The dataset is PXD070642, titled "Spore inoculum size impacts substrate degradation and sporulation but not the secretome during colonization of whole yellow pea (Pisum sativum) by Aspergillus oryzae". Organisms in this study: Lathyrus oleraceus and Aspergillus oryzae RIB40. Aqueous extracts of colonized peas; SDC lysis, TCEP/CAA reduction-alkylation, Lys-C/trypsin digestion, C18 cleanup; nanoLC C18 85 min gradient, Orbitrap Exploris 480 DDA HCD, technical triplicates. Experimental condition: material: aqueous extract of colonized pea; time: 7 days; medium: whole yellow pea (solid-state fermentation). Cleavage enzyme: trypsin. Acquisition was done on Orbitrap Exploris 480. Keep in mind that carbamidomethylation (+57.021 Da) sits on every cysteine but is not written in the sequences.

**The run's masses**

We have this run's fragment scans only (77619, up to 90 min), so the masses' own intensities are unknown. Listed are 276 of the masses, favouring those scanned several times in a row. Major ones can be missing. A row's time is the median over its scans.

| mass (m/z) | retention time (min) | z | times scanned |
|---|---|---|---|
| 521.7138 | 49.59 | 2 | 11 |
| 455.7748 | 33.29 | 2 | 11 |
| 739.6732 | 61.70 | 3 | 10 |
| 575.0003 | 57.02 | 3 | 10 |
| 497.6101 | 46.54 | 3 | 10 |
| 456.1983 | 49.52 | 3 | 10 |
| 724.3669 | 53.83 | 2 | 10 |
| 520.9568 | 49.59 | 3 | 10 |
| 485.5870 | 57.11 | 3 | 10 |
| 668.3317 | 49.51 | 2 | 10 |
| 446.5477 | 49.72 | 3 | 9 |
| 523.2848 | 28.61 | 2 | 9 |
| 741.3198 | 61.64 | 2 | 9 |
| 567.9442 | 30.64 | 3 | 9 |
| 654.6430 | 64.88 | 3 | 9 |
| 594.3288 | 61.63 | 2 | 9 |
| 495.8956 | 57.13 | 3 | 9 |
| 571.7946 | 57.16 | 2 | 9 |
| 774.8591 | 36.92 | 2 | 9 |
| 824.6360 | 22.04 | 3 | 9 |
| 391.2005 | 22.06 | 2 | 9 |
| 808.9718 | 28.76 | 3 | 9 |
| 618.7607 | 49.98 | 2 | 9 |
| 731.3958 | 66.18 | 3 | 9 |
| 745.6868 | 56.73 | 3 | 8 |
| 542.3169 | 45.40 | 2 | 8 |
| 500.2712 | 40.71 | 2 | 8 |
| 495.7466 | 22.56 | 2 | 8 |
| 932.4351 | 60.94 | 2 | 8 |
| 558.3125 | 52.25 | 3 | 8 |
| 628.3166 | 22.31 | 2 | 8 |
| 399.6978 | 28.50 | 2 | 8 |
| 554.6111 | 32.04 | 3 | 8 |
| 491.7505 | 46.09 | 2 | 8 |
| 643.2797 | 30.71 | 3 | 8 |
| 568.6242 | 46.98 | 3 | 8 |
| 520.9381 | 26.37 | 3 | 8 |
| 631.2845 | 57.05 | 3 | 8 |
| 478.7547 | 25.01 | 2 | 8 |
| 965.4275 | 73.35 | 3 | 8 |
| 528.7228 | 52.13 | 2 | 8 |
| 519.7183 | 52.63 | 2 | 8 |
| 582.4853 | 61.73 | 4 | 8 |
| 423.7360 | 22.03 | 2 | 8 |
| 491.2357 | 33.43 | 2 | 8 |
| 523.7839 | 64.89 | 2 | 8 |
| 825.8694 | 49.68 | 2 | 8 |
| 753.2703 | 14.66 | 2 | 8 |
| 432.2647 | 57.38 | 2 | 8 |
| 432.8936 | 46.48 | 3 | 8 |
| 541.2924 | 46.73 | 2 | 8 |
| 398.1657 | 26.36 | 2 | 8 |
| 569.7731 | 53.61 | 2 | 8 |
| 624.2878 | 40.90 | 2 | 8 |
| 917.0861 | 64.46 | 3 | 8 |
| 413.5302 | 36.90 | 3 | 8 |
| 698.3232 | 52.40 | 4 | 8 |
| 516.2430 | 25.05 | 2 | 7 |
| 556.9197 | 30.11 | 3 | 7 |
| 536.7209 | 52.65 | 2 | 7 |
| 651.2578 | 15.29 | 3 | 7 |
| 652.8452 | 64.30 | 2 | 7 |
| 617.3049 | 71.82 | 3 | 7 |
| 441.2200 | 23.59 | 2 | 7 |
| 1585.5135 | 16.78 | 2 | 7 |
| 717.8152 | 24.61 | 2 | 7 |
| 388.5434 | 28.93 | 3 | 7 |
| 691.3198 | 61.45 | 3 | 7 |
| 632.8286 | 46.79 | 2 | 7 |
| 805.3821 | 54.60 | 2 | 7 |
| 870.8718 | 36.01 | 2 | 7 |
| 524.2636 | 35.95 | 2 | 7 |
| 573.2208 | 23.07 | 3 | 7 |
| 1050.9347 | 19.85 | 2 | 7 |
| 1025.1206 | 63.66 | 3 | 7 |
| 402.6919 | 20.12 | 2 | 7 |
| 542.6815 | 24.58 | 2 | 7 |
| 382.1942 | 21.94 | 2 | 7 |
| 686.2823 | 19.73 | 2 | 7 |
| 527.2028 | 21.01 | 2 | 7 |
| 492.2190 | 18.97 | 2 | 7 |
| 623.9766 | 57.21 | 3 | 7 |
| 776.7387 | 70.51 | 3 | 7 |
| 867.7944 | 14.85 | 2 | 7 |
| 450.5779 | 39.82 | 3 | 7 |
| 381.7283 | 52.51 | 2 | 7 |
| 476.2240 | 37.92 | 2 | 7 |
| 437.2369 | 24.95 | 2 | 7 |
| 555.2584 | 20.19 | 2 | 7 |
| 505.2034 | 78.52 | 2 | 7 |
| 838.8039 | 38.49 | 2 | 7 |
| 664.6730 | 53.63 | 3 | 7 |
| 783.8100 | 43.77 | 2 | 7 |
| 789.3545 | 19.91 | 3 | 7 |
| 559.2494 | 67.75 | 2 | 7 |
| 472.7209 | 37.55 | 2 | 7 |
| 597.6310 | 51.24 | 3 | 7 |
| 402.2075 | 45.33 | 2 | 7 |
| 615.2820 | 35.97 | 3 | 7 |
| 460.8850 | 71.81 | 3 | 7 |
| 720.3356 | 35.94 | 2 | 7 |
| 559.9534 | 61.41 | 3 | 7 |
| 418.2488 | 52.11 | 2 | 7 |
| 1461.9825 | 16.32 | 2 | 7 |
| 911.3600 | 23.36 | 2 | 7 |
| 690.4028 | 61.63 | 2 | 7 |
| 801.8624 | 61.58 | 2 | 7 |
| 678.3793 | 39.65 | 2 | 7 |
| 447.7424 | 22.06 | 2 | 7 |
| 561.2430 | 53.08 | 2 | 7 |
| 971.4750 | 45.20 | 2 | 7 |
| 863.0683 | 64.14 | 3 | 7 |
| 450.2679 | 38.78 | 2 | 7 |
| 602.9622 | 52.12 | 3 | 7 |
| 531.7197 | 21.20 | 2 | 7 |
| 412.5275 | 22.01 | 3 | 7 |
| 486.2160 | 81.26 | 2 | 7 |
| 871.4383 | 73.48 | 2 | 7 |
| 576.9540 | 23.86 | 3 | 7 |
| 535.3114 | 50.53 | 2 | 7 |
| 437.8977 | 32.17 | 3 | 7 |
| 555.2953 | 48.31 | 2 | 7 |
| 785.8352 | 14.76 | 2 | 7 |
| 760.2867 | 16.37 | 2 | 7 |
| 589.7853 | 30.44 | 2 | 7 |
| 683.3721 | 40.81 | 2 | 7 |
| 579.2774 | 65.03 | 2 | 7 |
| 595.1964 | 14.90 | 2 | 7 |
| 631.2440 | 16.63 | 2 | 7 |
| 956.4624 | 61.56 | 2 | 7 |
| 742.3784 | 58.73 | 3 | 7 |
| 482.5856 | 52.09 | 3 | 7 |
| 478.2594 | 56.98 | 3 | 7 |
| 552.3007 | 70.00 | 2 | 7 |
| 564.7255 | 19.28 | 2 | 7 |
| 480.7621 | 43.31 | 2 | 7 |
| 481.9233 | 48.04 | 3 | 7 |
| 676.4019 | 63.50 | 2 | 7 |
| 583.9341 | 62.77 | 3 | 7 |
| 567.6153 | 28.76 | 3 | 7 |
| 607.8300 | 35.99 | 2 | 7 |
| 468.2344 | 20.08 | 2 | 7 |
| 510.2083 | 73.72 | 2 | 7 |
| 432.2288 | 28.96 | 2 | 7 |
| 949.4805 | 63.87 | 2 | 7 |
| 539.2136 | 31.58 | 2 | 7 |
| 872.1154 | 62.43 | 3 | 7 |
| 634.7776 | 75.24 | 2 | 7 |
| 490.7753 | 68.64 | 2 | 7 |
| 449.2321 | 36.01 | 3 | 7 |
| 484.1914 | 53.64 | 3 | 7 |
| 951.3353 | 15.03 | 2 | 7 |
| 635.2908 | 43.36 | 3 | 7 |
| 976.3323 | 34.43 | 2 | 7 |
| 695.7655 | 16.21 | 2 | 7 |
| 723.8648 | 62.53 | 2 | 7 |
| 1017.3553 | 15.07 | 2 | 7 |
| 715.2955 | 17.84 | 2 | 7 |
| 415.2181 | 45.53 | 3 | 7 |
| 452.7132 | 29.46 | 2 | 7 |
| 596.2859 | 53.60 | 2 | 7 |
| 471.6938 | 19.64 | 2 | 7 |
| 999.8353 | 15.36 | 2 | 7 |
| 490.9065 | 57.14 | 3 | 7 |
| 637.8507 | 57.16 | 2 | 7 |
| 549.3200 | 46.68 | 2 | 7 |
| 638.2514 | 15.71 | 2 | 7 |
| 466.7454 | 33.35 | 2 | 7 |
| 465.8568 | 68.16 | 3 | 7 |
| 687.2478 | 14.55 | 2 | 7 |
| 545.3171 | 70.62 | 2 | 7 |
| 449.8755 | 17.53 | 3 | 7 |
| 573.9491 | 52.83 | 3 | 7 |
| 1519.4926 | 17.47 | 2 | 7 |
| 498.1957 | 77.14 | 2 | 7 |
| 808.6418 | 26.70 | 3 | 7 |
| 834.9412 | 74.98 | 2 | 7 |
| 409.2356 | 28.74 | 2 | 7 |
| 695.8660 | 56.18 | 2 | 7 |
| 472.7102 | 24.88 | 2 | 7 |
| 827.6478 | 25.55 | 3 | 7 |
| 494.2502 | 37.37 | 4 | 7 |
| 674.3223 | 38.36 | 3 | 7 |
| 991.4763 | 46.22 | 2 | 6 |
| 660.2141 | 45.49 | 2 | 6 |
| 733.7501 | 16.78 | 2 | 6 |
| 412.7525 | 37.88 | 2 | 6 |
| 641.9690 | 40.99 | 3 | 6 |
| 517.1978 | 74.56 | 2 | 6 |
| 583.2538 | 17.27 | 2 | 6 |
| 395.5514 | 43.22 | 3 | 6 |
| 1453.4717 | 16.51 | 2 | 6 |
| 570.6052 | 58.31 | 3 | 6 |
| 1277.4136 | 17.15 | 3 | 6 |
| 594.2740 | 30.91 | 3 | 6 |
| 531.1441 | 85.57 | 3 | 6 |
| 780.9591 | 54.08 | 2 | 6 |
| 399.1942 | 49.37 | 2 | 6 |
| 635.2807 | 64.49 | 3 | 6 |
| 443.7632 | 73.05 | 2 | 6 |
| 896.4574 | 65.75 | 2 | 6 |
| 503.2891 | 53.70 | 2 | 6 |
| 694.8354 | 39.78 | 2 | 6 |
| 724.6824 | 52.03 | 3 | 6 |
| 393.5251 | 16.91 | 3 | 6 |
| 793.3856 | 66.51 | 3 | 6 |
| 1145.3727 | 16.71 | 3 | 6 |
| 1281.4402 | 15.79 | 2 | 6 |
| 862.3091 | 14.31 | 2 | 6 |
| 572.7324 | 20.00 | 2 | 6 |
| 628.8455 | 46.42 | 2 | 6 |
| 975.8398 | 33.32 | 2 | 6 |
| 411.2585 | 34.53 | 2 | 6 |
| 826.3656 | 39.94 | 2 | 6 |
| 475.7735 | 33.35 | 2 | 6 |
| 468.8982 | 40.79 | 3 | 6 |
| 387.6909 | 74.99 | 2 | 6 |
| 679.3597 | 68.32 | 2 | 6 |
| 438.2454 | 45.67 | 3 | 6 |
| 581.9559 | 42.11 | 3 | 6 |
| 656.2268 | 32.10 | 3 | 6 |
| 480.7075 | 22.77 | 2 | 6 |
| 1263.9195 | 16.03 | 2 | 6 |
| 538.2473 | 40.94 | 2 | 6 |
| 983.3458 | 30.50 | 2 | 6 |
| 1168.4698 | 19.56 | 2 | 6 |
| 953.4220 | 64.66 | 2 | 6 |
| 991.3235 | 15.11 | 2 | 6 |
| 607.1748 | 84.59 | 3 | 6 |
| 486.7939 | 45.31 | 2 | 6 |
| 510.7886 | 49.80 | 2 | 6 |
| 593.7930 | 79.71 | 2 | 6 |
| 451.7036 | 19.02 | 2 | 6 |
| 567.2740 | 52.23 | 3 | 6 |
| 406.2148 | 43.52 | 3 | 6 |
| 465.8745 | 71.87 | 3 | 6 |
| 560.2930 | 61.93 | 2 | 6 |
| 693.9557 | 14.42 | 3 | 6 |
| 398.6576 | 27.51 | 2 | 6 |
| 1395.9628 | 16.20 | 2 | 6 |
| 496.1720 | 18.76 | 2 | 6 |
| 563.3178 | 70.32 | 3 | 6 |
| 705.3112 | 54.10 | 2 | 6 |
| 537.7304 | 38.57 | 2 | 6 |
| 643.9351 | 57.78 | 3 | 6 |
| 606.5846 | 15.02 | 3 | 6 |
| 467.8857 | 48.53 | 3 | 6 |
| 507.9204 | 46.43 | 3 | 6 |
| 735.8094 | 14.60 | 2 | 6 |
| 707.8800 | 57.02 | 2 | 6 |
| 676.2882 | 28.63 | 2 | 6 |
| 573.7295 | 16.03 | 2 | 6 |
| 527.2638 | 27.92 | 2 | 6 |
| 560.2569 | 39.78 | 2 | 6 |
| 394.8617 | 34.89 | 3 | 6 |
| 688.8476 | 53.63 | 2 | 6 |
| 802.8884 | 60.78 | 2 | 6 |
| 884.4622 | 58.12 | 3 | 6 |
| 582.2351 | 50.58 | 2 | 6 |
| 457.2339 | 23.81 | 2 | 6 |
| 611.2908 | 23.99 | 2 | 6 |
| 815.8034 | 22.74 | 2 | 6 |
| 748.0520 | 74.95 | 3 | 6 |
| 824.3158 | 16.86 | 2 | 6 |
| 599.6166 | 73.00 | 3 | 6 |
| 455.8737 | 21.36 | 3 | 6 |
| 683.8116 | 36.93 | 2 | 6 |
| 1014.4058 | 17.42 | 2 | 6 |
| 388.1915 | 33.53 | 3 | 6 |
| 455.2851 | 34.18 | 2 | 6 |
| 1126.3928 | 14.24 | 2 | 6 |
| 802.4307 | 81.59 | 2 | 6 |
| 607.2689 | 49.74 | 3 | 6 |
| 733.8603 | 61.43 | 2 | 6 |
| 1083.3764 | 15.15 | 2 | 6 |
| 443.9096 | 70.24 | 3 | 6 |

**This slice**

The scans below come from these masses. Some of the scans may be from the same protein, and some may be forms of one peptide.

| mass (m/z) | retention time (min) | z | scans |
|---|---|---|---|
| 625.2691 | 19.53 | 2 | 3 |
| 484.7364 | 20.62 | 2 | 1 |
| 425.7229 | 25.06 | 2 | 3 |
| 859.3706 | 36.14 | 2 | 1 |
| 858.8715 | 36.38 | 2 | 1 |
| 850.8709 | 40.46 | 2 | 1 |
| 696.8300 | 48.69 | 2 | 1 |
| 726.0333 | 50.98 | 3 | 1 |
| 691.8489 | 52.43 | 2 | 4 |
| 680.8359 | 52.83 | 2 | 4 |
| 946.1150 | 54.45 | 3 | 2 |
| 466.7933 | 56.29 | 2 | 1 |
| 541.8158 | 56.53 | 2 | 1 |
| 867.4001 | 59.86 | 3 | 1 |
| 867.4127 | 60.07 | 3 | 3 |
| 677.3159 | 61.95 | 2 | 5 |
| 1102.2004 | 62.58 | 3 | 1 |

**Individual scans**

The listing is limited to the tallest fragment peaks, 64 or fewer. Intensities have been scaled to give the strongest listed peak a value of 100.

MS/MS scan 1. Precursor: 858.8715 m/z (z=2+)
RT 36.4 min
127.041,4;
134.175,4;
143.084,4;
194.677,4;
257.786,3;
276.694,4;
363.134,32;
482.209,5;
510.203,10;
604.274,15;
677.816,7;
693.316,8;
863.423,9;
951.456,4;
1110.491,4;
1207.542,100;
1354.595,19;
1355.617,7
Hits: {"M(ox)SQFPCSGLSQSSER": "90%"}
Source protein: DNA, SC113 (AO090120000174, Q2U6M6)
Marked peaks:
363.134: b_3
482.209: a_4
510.203: b_4
604.274: y_11++
677.816: y_12++
693.316: y_6
863.423: y_8
1110.491: y_10
1207.542: y_11
1354.595: y_12

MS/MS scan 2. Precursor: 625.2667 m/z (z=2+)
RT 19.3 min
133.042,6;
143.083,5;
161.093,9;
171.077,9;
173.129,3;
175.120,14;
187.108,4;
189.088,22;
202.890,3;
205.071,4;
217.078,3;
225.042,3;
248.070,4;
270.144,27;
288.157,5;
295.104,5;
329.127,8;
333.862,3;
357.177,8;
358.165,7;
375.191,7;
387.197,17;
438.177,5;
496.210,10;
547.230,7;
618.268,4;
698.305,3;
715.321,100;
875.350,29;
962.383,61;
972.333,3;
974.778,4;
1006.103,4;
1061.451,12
Hits: {"STVSCPACPDR": "99%"}
Source protein: DNA, SC111 (AO090701000844, Q2U7G8)
Marked peaks:
133.042: imm(C(cam))
161.093: a_2
171.077: b_2-H2O
175.120: y_1
187.108: VS internal
189.088: b_2
248.070: SC internal
270.144: b_3-H2O
288.157: b_3
329.127: CPA internal
357.177: b_4-H2O
358.165: y_6++
375.191: b_4
387.197: y_3
438.177: y_7++
547.230: y_4
618.268: y_5
715.321: y_6
875.350: y_7
962.383: y_8
1061.451: y_9

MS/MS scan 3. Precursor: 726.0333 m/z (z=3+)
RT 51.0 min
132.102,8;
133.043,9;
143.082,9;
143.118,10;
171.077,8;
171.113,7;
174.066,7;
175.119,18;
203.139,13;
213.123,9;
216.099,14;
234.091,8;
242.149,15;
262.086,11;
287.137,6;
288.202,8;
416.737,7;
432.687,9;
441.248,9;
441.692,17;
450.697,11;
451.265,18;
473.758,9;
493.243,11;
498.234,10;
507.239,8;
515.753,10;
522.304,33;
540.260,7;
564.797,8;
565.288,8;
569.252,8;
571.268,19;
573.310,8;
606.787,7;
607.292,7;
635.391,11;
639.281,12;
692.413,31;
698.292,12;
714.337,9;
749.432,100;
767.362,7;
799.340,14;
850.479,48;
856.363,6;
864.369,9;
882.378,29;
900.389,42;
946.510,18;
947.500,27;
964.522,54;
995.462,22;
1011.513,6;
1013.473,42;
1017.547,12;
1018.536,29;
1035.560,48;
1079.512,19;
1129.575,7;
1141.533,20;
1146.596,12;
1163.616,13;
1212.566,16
Hits: {"CTLGHETTLQANTGGLAYIR": "99%"}
Source protein: DNA, SC111 (AO090701000844, Q2U7G8)
Marked peaks:
133.043: a_1
143.118: LG-CO internal
171.113: LG internal
175.119: y_1
216.099: NT internal
234.091: a_2
242.149: LQ internal
262.086: b_2
287.137: ANT internal
288.202: y_2
416.737: y_8-H2O++
441.692: b_8-H2O++
450.697: b_8++
451.265: y_3
473.758: y_9-H2O++
498.234: b_9-H2O++
507.239: b_9++
522.304: y_4
569.252: b_5
571.268: b_10++
573.310: y_11-H2O++
606.787: b_11++
607.292: b_11++ iso1
635.391: y_5
692.413: y_6
698.292: b_6
714.337: b_13++
749.432: y_7
799.340: b_7
850.479: y_8
882.378: b_8-H2O
900.389: b_8
946.510: y_9-H2O
947.500: y_9-NH3
964.522: y_9
995.462: b_9-H2O
1013.473: b_9
1017.547: y_10-H2O
1018.536: y_10-NH3
1035.560: y_10
1141.533: b_10
1146.596: y_11-NH3
1163.616: y_11
1212.566: b_11

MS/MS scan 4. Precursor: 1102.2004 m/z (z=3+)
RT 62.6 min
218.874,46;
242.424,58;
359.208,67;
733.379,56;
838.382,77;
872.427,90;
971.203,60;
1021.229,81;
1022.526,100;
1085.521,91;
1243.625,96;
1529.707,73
Hits: {"INLQVHSTEPAFQFYTGQGTNVGAVDGNPSR": "60%"}
Source protein: DNA, SC020 (AO090020000042, Q2U576), if the peptide is right
Marked peaks:
359.208: y_3
733.379: b_13++
838.382: y_17-NH3++
872.427: y_9
1022.526: b_9
1085.521: y_11
1243.625: y_13
1529.707: y_16

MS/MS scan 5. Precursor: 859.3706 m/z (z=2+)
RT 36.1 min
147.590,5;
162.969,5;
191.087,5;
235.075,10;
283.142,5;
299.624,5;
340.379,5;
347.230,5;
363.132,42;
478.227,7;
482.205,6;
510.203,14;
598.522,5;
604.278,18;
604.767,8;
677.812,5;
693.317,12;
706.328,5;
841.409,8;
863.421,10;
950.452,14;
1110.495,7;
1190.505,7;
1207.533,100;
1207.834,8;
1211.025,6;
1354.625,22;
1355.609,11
Hits: {"M(ox)SQFPCSGLSQSSER selected as M+1": "99%"}
Source protein: DNA, SC113 (AO090120000174, Q2U6M6)
Marked peaks:
235.075: b_2
363.132: b_3
478.227: y_4
482.205: a_4
510.203: b_4
604.278: y_11++
677.812: y_12++
693.317: y_6
863.421: y_8
950.452: y_9
1110.495: y_10
1190.505: y_11-NH3
1207.533: y_11
1354.625: y_12

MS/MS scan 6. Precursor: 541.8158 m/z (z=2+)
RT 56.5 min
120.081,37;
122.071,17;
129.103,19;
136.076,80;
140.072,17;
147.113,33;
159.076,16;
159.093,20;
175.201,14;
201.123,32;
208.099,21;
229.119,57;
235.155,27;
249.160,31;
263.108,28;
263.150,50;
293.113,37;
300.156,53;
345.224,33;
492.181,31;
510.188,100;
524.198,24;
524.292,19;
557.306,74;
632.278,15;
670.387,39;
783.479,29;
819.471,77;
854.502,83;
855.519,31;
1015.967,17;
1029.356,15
Hits: {"VEALLPDGLR": "90%"}
Source protein: Sulfite reductase [NADPH] subunit beta (AO090012000271, Q2UD90)
Marked peaks:
201.123: a_2
229.119: b_2
300.156: b_3
345.224: y_3
557.306: y_5
670.387: y_6
783.479: y_7
854.502: y_8

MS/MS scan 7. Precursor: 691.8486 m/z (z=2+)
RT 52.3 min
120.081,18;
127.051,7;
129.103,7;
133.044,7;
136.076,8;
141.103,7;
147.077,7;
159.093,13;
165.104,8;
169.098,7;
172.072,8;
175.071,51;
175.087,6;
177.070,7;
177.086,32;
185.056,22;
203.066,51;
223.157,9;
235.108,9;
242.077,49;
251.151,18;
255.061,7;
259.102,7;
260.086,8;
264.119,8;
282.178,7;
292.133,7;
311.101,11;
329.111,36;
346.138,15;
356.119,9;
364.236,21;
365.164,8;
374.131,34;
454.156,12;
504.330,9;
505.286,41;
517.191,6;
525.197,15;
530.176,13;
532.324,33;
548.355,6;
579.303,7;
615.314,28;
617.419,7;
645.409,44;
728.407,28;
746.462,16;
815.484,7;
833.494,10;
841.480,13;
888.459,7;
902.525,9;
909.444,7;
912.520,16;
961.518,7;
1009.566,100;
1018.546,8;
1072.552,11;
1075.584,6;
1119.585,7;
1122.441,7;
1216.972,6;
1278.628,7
Hits: {"DSGNPAILHITSSA": "99%"}
Source protein: DNA, SC111 (AO090701000844, Q2U7G8)
Marked peaks:
141.103: PA-CO internal
169.098: PA internal
172.072: GN internal
175.071: a_2
177.086: y_2
185.056: b_2-H2O
203.066: b_2
223.157: LH-CO internal
242.077: b_3-H2O
251.151: LH internal
259.102: SGN internal
260.086: b_3
264.119: y_3
346.138: a_4
356.119: b_4-H2O
364.236: ILH internal
365.164: y_4
374.131: b_4
454.156: b_5-NH3
505.286: y_10++
525.197: b_6-NH3
532.324: PAILH internal
615.314: y_6
645.409: PAILHI internal
728.407: y_7
841.480: y_8
912.520: y_9
1009.566: y_10
1018.546: b_10
1119.585: b_11

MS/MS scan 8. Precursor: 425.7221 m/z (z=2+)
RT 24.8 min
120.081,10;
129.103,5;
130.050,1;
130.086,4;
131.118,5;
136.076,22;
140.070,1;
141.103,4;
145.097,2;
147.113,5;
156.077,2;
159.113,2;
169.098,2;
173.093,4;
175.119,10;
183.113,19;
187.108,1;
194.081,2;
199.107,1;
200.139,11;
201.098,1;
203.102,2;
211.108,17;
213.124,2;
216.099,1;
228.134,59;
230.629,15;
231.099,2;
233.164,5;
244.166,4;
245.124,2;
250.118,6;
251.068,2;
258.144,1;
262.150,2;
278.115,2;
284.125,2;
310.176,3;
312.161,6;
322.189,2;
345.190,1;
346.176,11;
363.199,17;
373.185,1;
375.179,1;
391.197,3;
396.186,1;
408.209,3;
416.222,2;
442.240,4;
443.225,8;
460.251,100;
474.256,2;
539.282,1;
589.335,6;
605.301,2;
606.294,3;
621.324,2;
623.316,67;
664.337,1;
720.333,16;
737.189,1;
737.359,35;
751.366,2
Hits: {"LNYPTSR": "99%"}
Source protein: DNA, SC113 (AO090120000174, Q2U6M6)
Marked peaks:
136.076: imm(Y)
175.119: y_1
199.107: PT internal
200.139: a_2
211.108: b_2-NH3
228.134: b_2
230.629: y_4++
245.124: y_2-NH3
250.118: NY-CO internal
262.150: y_2
278.115: NY internal
312.161: y_5++
345.190: y_3-H2O
346.176: y_3-NH3
363.199: y_3
373.185: b_3-H2O
391.197: b_3
442.240: y_4-H2O
443.225: y_4-NH3
460.251: y_4
605.301: y_5-H2O
606.294: y_5-NH3
623.316: y_5
720.333: y_6-NH3
737.359: y_6

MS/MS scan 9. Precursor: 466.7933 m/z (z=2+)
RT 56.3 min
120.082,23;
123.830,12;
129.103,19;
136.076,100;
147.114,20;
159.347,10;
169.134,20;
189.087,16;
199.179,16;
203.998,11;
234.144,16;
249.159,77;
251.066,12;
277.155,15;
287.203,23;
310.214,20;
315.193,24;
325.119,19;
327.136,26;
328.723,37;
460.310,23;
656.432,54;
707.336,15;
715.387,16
Hits: {"YLPVLISK": "98%"}
Source protein: Sulfite reductase [NADPH] subunit beta (AO090012000271, Q2UD90)
Marked peaks:
129.103: y_1-H2O
136.076: imm(Y)
147.114: y_1
234.144: y_2
249.159: a_2
277.155: b_2
310.214: LPV internal
328.723: y_6++
460.310: y_4
656.432: y_6

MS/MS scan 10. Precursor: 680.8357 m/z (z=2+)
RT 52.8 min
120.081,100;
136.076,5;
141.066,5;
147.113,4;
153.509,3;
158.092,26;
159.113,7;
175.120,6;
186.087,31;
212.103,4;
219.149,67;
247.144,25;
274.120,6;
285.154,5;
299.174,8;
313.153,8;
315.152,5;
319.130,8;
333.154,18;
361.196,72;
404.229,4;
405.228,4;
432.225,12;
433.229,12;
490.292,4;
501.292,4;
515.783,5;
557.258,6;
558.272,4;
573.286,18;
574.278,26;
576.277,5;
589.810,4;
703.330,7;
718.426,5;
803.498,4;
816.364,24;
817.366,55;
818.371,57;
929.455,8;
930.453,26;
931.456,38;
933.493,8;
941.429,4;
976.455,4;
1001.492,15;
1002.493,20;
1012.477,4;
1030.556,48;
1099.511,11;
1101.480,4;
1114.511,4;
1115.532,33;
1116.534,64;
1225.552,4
Hits: {"FVNAINEPDWR": "99%"}
Source protein: DNA, SC020 (AO090020000042, Q2U576)
Marked peaks:
120.081: imm(F)
158.092: y_1-NH3
175.120: y_1
219.149: a_2
247.144: b_2
285.154: VNA internal
299.174: NAI internal
361.196: y_2
404.229: a_4
432.225: b_4
573.286: y_4
816.364: y_6
929.455: y_7
1114.511: y_9

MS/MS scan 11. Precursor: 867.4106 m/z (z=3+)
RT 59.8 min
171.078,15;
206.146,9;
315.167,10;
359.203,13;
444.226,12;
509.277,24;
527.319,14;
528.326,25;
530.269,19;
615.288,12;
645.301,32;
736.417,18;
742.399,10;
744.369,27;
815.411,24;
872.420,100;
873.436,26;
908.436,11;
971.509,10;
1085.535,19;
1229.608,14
Hits: {"STEPAFQFYTGQGTNVGAVDGNPSR": "90%"}
Source protein: DNA, SC020 (AO090020000042, Q2U576)
Marked peaks:
171.078: b_2-H2O
315.167: TNV internal
359.203: y_3
444.226: PAFQ internal
530.269: y_5
615.288: b_6-H2O
645.301: y_6
744.369: y_7
815.411: y_8
872.420: y_9
971.509: y_10
1085.535: y_11

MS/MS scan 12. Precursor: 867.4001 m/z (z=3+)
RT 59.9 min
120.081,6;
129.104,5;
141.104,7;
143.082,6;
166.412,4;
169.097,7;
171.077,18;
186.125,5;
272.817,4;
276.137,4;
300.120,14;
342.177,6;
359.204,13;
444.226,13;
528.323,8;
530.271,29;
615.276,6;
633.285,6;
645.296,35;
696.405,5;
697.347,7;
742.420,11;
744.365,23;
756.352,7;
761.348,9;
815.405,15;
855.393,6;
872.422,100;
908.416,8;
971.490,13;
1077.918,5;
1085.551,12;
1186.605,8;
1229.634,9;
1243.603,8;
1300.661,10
The same precursor as scan 11 and at about the same time. The peaks in common include scan 11's y_3, y_5, y_6, y_7, y_8, y_9 and y_10.
Hits: {"STEPAFQFYTGQGTNVGAVDGNPSR": "99%"}
Source protein: DNA, SC020 (AO090020000042, Q2U576)
Marked peaks:
120.081: imm(F)
141.104: PA-CO internal
169.097: PA internal
171.077: b_2-H2O
276.137: FQ internal
300.120: b_3-H2O
342.177: y_3-NH3
359.204: y_3
444.226: PAFQ internal
530.271: y_5
615.276: b_6-H2O
633.285: b_6
645.296: y_6
744.365: y_7
761.348: b_7
815.405: y_8
855.393: y_9-NH3
872.422: y_9
908.416: b_8
971.490: y_10
1243.603: y_13

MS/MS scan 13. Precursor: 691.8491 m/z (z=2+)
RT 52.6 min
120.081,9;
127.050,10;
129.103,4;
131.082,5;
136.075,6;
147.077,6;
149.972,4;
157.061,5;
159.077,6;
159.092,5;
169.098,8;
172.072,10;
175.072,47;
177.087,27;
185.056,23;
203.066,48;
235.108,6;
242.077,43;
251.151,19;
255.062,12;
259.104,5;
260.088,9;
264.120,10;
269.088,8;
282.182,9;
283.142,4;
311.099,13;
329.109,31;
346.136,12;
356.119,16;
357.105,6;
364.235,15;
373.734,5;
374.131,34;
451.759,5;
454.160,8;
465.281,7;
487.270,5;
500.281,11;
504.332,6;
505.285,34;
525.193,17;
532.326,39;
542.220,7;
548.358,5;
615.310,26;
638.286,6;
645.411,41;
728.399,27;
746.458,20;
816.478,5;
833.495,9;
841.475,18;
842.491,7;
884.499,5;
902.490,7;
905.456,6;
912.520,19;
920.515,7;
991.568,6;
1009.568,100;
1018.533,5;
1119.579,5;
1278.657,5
The same precursor as scan 7 and at about the same time. Recurring here: scan 7's y_2, y_3, y_6, y_7, y_8, y_9, y_10 and y_10++.
Hits: {"DSGNPAILHITSSA": "99%"}
Source protein: DNA, SC111 (AO090701000844, Q2U7G8)
Marked peaks:
159.077: y_2-H2O
169.098: PA internal
172.072: GN internal
175.072: a_2
177.087: y_2
185.056: b_2-H2O
203.066: b_2
242.077: b_3-H2O
251.151: LH internal
259.104: SGN internal
260.088: b_3
264.120: y_3
282.182: PAI internal
283.142: NPA internal
346.136: a_4
356.119: b_4-H2O
357.105: b_4-NH3
364.235: ILH internal
374.131: b_4
454.160: b_5-NH3
465.281: LHIT internal
505.285: y_10++
525.193: b_6-NH3
532.326: PAILH internal
542.220: b_6
615.310: y_6
645.411: PAILHI internal
728.399: y_7
841.475: y_8
905.456: b_9
912.520: y_9
991.568: y_10-H2O
1009.568: y_10
1018.533: b_10
1119.579: b_11

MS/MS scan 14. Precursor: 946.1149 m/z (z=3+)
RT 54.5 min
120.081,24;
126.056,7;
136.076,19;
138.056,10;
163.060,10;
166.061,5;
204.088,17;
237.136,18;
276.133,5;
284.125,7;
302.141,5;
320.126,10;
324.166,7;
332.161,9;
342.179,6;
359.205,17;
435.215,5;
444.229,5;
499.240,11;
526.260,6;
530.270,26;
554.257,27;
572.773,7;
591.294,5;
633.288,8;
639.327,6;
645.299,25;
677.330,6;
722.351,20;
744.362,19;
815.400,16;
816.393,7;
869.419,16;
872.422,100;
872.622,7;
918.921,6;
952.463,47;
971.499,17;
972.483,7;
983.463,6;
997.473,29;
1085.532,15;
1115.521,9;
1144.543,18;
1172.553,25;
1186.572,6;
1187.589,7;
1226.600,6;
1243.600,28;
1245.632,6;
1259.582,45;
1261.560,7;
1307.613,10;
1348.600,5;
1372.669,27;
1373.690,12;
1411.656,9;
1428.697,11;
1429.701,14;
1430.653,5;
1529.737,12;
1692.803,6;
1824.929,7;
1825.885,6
Relative to scan 11, the neutral mass is about 236.11 Da heavier. Shared peaks include that scan's y_3, y_5, y_6, y_7, y_8, y_9, y_10 and y_11.
Hits: {"VHSTEPAFQFYTGQGTNVGAVDGNPSR": "99%"}
Source protein: DNA, SC020 (AO090020000042, Q2U576)
Marked peaks:
120.081: imm(F)
136.076: imm(Y)
237.136: b_2
276.133: FQ internal
324.166: b_3
342.179: y_3-NH3
359.205: y_3
435.215: b_8++
499.240: b_9++
526.260: a_5
530.270: y_5
554.257: b_5
572.773: b_10++
591.294: PAFQF internal
633.288: b_6-H2O
645.299: y_6
677.330: y_14-H2O++
722.351: b_7
744.362: y_7
815.400: y_8
869.419: b_8
872.422: y_9
971.499: y_10
997.473: b_9
1085.532: y_11
1144.543: b_10
1186.572: y_12
1226.600: y_13-NH3
1243.600: y_13
1307.613: b_11
1411.656: y_15-NH3
1428.697: y_15
1429.701: y_15 iso1
1529.737: y_16
1692.803: y_17

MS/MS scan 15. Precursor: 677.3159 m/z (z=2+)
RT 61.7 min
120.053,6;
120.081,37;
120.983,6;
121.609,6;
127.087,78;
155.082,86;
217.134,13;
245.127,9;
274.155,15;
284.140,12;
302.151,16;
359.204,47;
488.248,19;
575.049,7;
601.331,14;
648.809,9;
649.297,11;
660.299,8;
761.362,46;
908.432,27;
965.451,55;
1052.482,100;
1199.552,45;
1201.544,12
Hits: {"GPFSGFCIEPSR": "99%"}
Source protein: DNA, SC020 (AO090020000042, Q2U576)
Marked peaks:
120.081: imm(F)
127.087: a_2
155.082: b_2
245.127: y_2-NH3
274.155: a_3
284.140: b_3-H2O
302.151: b_3
359.204: y_3
488.248: y_4
601.331: y_5
648.809: y_11++
761.362: y_6
908.432: y_7
965.451: y_8
1052.482: y_9
1199.552: y_10

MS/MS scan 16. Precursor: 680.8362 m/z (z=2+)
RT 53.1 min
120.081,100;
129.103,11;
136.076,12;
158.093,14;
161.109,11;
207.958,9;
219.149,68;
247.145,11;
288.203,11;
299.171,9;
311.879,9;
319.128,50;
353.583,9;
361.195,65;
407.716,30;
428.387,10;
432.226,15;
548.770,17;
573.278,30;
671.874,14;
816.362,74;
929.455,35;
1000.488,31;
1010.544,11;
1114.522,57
The same precursor as scan 10 and at about the same time. Shared peaks include scan 10's b_2, b_4, y_2, y_4, y_6, y_7 and y_9.
Hits: {"FVNAINEPDWR": "99%"}
Source protein: DNA, SC020 (AO090020000042, Q2U576)
Marked peaks:
120.081: imm(F)
158.093: y_1-NH3
219.149: a_2
247.145: b_2
299.171: NAI internal
361.195: y_2
432.226: b_4
548.770: y_9-H2O++
573.278: y_4
816.362: y_6
929.455: y_7
1000.488: b_9
1114.522: y_9

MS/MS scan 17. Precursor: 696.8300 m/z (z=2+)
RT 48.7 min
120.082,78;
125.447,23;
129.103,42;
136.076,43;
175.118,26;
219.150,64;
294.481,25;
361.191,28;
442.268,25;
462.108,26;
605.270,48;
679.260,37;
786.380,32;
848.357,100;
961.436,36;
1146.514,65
Compared with scan 16, the neutral mass is about 31.99 Da heavier. Shifted by that mass: scan 16's y_4 to 605.270, y_6 to 848.357, y_7 to 961.436, y_9 to 1146.514.
Hits: {"FVNAINEPDW(diox)R": "85%"}
Source protein: DNA, SC020 (AO090020000042, Q2U576)
Marked peaks:
120.082: imm(F)
175.118: y_1
219.150: a_2
361.191: b_3
605.270: y_4
848.357: y_6
961.436: y_7
1146.514: y_9

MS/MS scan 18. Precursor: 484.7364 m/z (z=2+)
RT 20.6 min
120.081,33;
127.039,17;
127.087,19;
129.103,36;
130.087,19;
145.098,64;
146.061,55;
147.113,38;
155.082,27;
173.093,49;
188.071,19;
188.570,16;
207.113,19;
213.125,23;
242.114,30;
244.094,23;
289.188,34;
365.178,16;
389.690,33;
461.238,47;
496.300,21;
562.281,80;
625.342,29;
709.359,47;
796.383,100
Hits: {"ATSFTGDAAK": "99%"}
Source protein: DNA, SC113 (AO090120000174, Q2U6M6)
Marked peaks:
120.081: imm(F)
129.103: y_1-H2O
130.087: y_1-NH3
145.098: a_2
147.113: y_1
155.082: b_2-H2O
173.093: b_2
242.114: b_3-H2O
244.094: GDA internal
289.188: y_3
389.690: y_8-H2O++
461.238: y_5
562.281: y_6
709.359: y_7
796.383: y_8

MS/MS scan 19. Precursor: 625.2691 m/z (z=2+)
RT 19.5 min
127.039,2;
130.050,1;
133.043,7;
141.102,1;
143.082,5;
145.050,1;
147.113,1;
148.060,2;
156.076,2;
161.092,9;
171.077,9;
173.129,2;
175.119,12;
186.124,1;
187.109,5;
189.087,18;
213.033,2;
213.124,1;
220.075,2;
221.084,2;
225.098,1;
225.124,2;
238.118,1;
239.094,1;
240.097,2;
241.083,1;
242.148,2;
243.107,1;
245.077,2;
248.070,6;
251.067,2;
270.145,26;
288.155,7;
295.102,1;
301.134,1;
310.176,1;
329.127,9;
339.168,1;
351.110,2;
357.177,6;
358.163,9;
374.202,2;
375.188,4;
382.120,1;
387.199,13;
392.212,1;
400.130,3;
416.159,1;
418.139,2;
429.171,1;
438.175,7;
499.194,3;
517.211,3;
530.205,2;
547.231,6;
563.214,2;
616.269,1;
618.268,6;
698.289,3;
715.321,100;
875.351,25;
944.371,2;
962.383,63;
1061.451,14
The same precursor as scan 2 and at about the same time. The peaks in common include scan 2's y_4, y_5, y_6, y_6++, y_7, y_7++, y_8 and y_9.
Hits: {"STVSCPACPDR": "99%"}
Source protein: DNA, SC111 (AO090701000844, Q2U7G8)
Marked peaks:
133.043: imm(C(cam))
161.092: a_2
171.077: b_2-H2O
175.119: y_1
187.109: VS internal
189.087: b_2
220.075: SC-CO internal
248.070: SC internal
270.145: b_3-H2O
288.155: b_3
329.127: CPA internal
357.177: b_4-H2O
358.163: y_6++
375.188: b_4
387.199: y_3
416.159: SCPA internal
429.171: y_7-H2O++
438.175: y_7++
517.211: b_5-H2O
530.205: y_4-NH3
547.231: y_4
616.269: parent-H2O++
618.268: y_5
698.289: y_6-NH3
715.321: y_6
875.351: y_7
944.371: y_8-H2O
962.383: y_8
1061.451: y_9

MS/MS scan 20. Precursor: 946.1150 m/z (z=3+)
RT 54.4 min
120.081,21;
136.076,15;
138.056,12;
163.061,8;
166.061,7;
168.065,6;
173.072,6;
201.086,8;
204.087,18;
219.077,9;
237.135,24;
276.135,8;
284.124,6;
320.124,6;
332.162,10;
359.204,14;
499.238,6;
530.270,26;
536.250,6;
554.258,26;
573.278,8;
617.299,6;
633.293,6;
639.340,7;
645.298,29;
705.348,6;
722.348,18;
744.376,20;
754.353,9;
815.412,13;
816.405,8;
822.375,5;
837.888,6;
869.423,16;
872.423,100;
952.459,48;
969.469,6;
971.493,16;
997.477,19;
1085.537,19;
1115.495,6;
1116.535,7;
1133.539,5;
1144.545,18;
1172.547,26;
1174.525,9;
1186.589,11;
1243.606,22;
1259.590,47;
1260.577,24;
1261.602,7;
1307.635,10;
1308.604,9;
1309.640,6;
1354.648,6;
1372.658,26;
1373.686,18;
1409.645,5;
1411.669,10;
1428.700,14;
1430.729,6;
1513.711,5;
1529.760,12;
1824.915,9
Same precursor as scan 14 and at about the same time. Recurring here: that scan's y_6, y_8, y_9, y_10, y_11, y_12, y_13 and y_15.
Hits: {"VHSTEPAFQFYTGQGTNVGAVDGNPSR": "99%"}
Source protein: DNA, SC020 (AO090020000042, Q2U576)
Marked peaks:
120.081: imm(F)
136.076: imm(Y)
237.135: b_2
276.135: FQ internal
359.204: y_3
499.238: b_9++
530.270: y_5
536.250: b_5-H2O
554.258: b_5
645.298: y_6
722.348: b_7
815.412: y_8
869.423: b_8
872.423: y_9
971.493: y_10
997.477: b_9
1085.537: y_11
1133.539: y_22-NH3++
1144.545: b_10
1186.589: y_12
1243.606: y_13
1354.648: y_14-NH3
1411.669: y_15-NH3
1428.700: y_15

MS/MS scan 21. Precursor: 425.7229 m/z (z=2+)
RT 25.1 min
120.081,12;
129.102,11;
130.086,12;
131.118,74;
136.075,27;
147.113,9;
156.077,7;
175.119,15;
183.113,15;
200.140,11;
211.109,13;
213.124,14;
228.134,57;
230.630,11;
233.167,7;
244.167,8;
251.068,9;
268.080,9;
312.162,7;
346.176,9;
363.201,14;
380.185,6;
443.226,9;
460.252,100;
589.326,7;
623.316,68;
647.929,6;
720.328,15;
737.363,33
The same precursor as scan 8 and at about the same time. The peaks in common include that scan's b_2, y_1, y_3, y_4, y_4++, y_5, y_5++ and y_6.
Hits: {"LNYPTSR": "99%"}
Source protein: DNA, SC113 (AO090120000174, Q2U6M6)
Marked peaks:
136.075: imm(Y)
175.119: y_1
200.140: a_2
211.109: b_2-NH3
228.134: b_2
230.630: y_4++
312.162: y_5++
346.176: y_3-NH3
363.201: y_3
443.226: y_4-NH3
460.252: y_4
623.316: y_5
720.328: y_6-NH3
737.363: y_6

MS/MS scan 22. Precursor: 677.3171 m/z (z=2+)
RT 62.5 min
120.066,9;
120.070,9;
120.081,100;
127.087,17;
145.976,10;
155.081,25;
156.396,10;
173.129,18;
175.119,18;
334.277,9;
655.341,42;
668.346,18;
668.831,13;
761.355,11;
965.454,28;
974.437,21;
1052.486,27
Same precursor as scan 15. The peaks in common include that scan's b_2, y_6, y_8 and y_9.
Hits: {"GPFSGFCIEPSR": "90%"}
Source protein: DNA, SC020 (AO090020000042, Q2U576)
Marked peaks:
120.081: imm(F)
127.087: a_2
155.081: b_2
175.119: y_1
761.355: y_6
965.454: y_8
1052.486: y_9

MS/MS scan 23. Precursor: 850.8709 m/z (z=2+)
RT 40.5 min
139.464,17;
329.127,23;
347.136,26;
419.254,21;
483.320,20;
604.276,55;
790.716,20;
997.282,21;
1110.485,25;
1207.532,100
Against scan 1, the neutral mass is about 16.00 Da lighter. Recurring here: scan 1's y_10, y_11 and y_11++. Moved by the same mass: scan 1's b_3 to 347.136.
Hits: {"MSQFPCSGLSQSSER": "60%"}
Source protein: DNA, SC113 (AO090120000174, Q2U6M6), if the peptide is right
Marked peaks:
329.127: b_3-H2O
347.136: b_3
604.276: y_11++
1110.485: y_10
1207.532: y_11

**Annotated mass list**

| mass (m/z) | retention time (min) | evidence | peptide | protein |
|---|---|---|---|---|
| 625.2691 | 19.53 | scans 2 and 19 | STVSCPACPDR | DNA, SC111 (Q2U7G8) |
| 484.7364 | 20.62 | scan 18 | ATSFTGDAAK | DNA, SC113 (Q2U6M6) |
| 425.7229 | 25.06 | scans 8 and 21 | LNYPTSR | DNA, SC113 (Q2U6M6) |
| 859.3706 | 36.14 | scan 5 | M(ox)SQFPCSGLSQSSER selected as M+1 | DNA, SC113 (Q2U6M6) |
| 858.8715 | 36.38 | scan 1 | M(ox)SQFPCSGLSQSSER | DNA, SC113 (Q2U6M6) |
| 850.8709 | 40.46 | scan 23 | MSQFPCSGLSQSSER (uncertain) | DNA, SC113 (Q2U6M6), if the peptide is right |
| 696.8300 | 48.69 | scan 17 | FVNAINEPDW(diox)R | DNA, SC020 (Q2U576) |
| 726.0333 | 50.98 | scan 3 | CTLGHETTLQANTGGLAYIR | DNA, SC111 (Q2U7G8) |
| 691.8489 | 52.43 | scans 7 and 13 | DSGNPAILHITSSA | DNA, SC111 (Q2U7G8) |
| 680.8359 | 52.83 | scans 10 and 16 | FVNAINEPDWR | DNA, SC020 (Q2U576) |
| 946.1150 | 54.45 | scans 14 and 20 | VHSTEPAFQFYTGQGTNVGAVDGNPSR | DNA, SC020 (Q2U576) |
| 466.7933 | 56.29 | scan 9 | YLPVLISK | Sulfite reductase [NADPH] subunit beta (Q2UD90) |
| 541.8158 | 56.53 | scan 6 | VEALLPDGLR | Sulfite reductase [NADPH] subunit beta (Q2UD90) |
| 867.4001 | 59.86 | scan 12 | STEPAFQFYTGQGTNVGAVDGNPSR | DNA, SC020 (Q2U576) |
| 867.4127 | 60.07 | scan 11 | STEPAFQFYTGQGTNVGAVDGNPSR | DNA, SC020 (Q2U576) |
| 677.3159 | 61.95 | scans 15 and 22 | GPFSGFCIEPSR | DNA, SC020 (Q2U576) |
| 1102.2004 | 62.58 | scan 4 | INLQVHSTEPAFQFYTGQGTNVGAVDGNPSR (uncertain) | DNA, SC020 (Q2U576), if the peptide is right |

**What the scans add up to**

- Scans 1, 5, 8, 18 and 21: 3 peptides of DNA, SC113 (AO090120000174, Q2U6M6). These scans cover residues 21-27, 34-48 and 164-173 of its 230 residues. Scan 23 may belong here too.
- Scans 2, 3, 7, 13 and 19: 3 peptides of DNA, SC111 (AO090701000844, Q2U7G8). These scans cover residues 39-49, 54-73 and 168-181 of its 181 residues.
- Scans 6 and 9: 2 peptides of Sulfite reductase [NADPH] subunit beta (AO090012000271, Q2UD90). These scans cover residues 1265-1274 and 1395-1402 of its 1527 residues.
- Scans 10, 11, 12, 14, 15, 16, 17, 20 and 22: 4 peptides of DNA, SC020 (AO090020000042, Q2U576). These scans cover residues 257-306 of its 330 residues. Scan 4 may belong here too.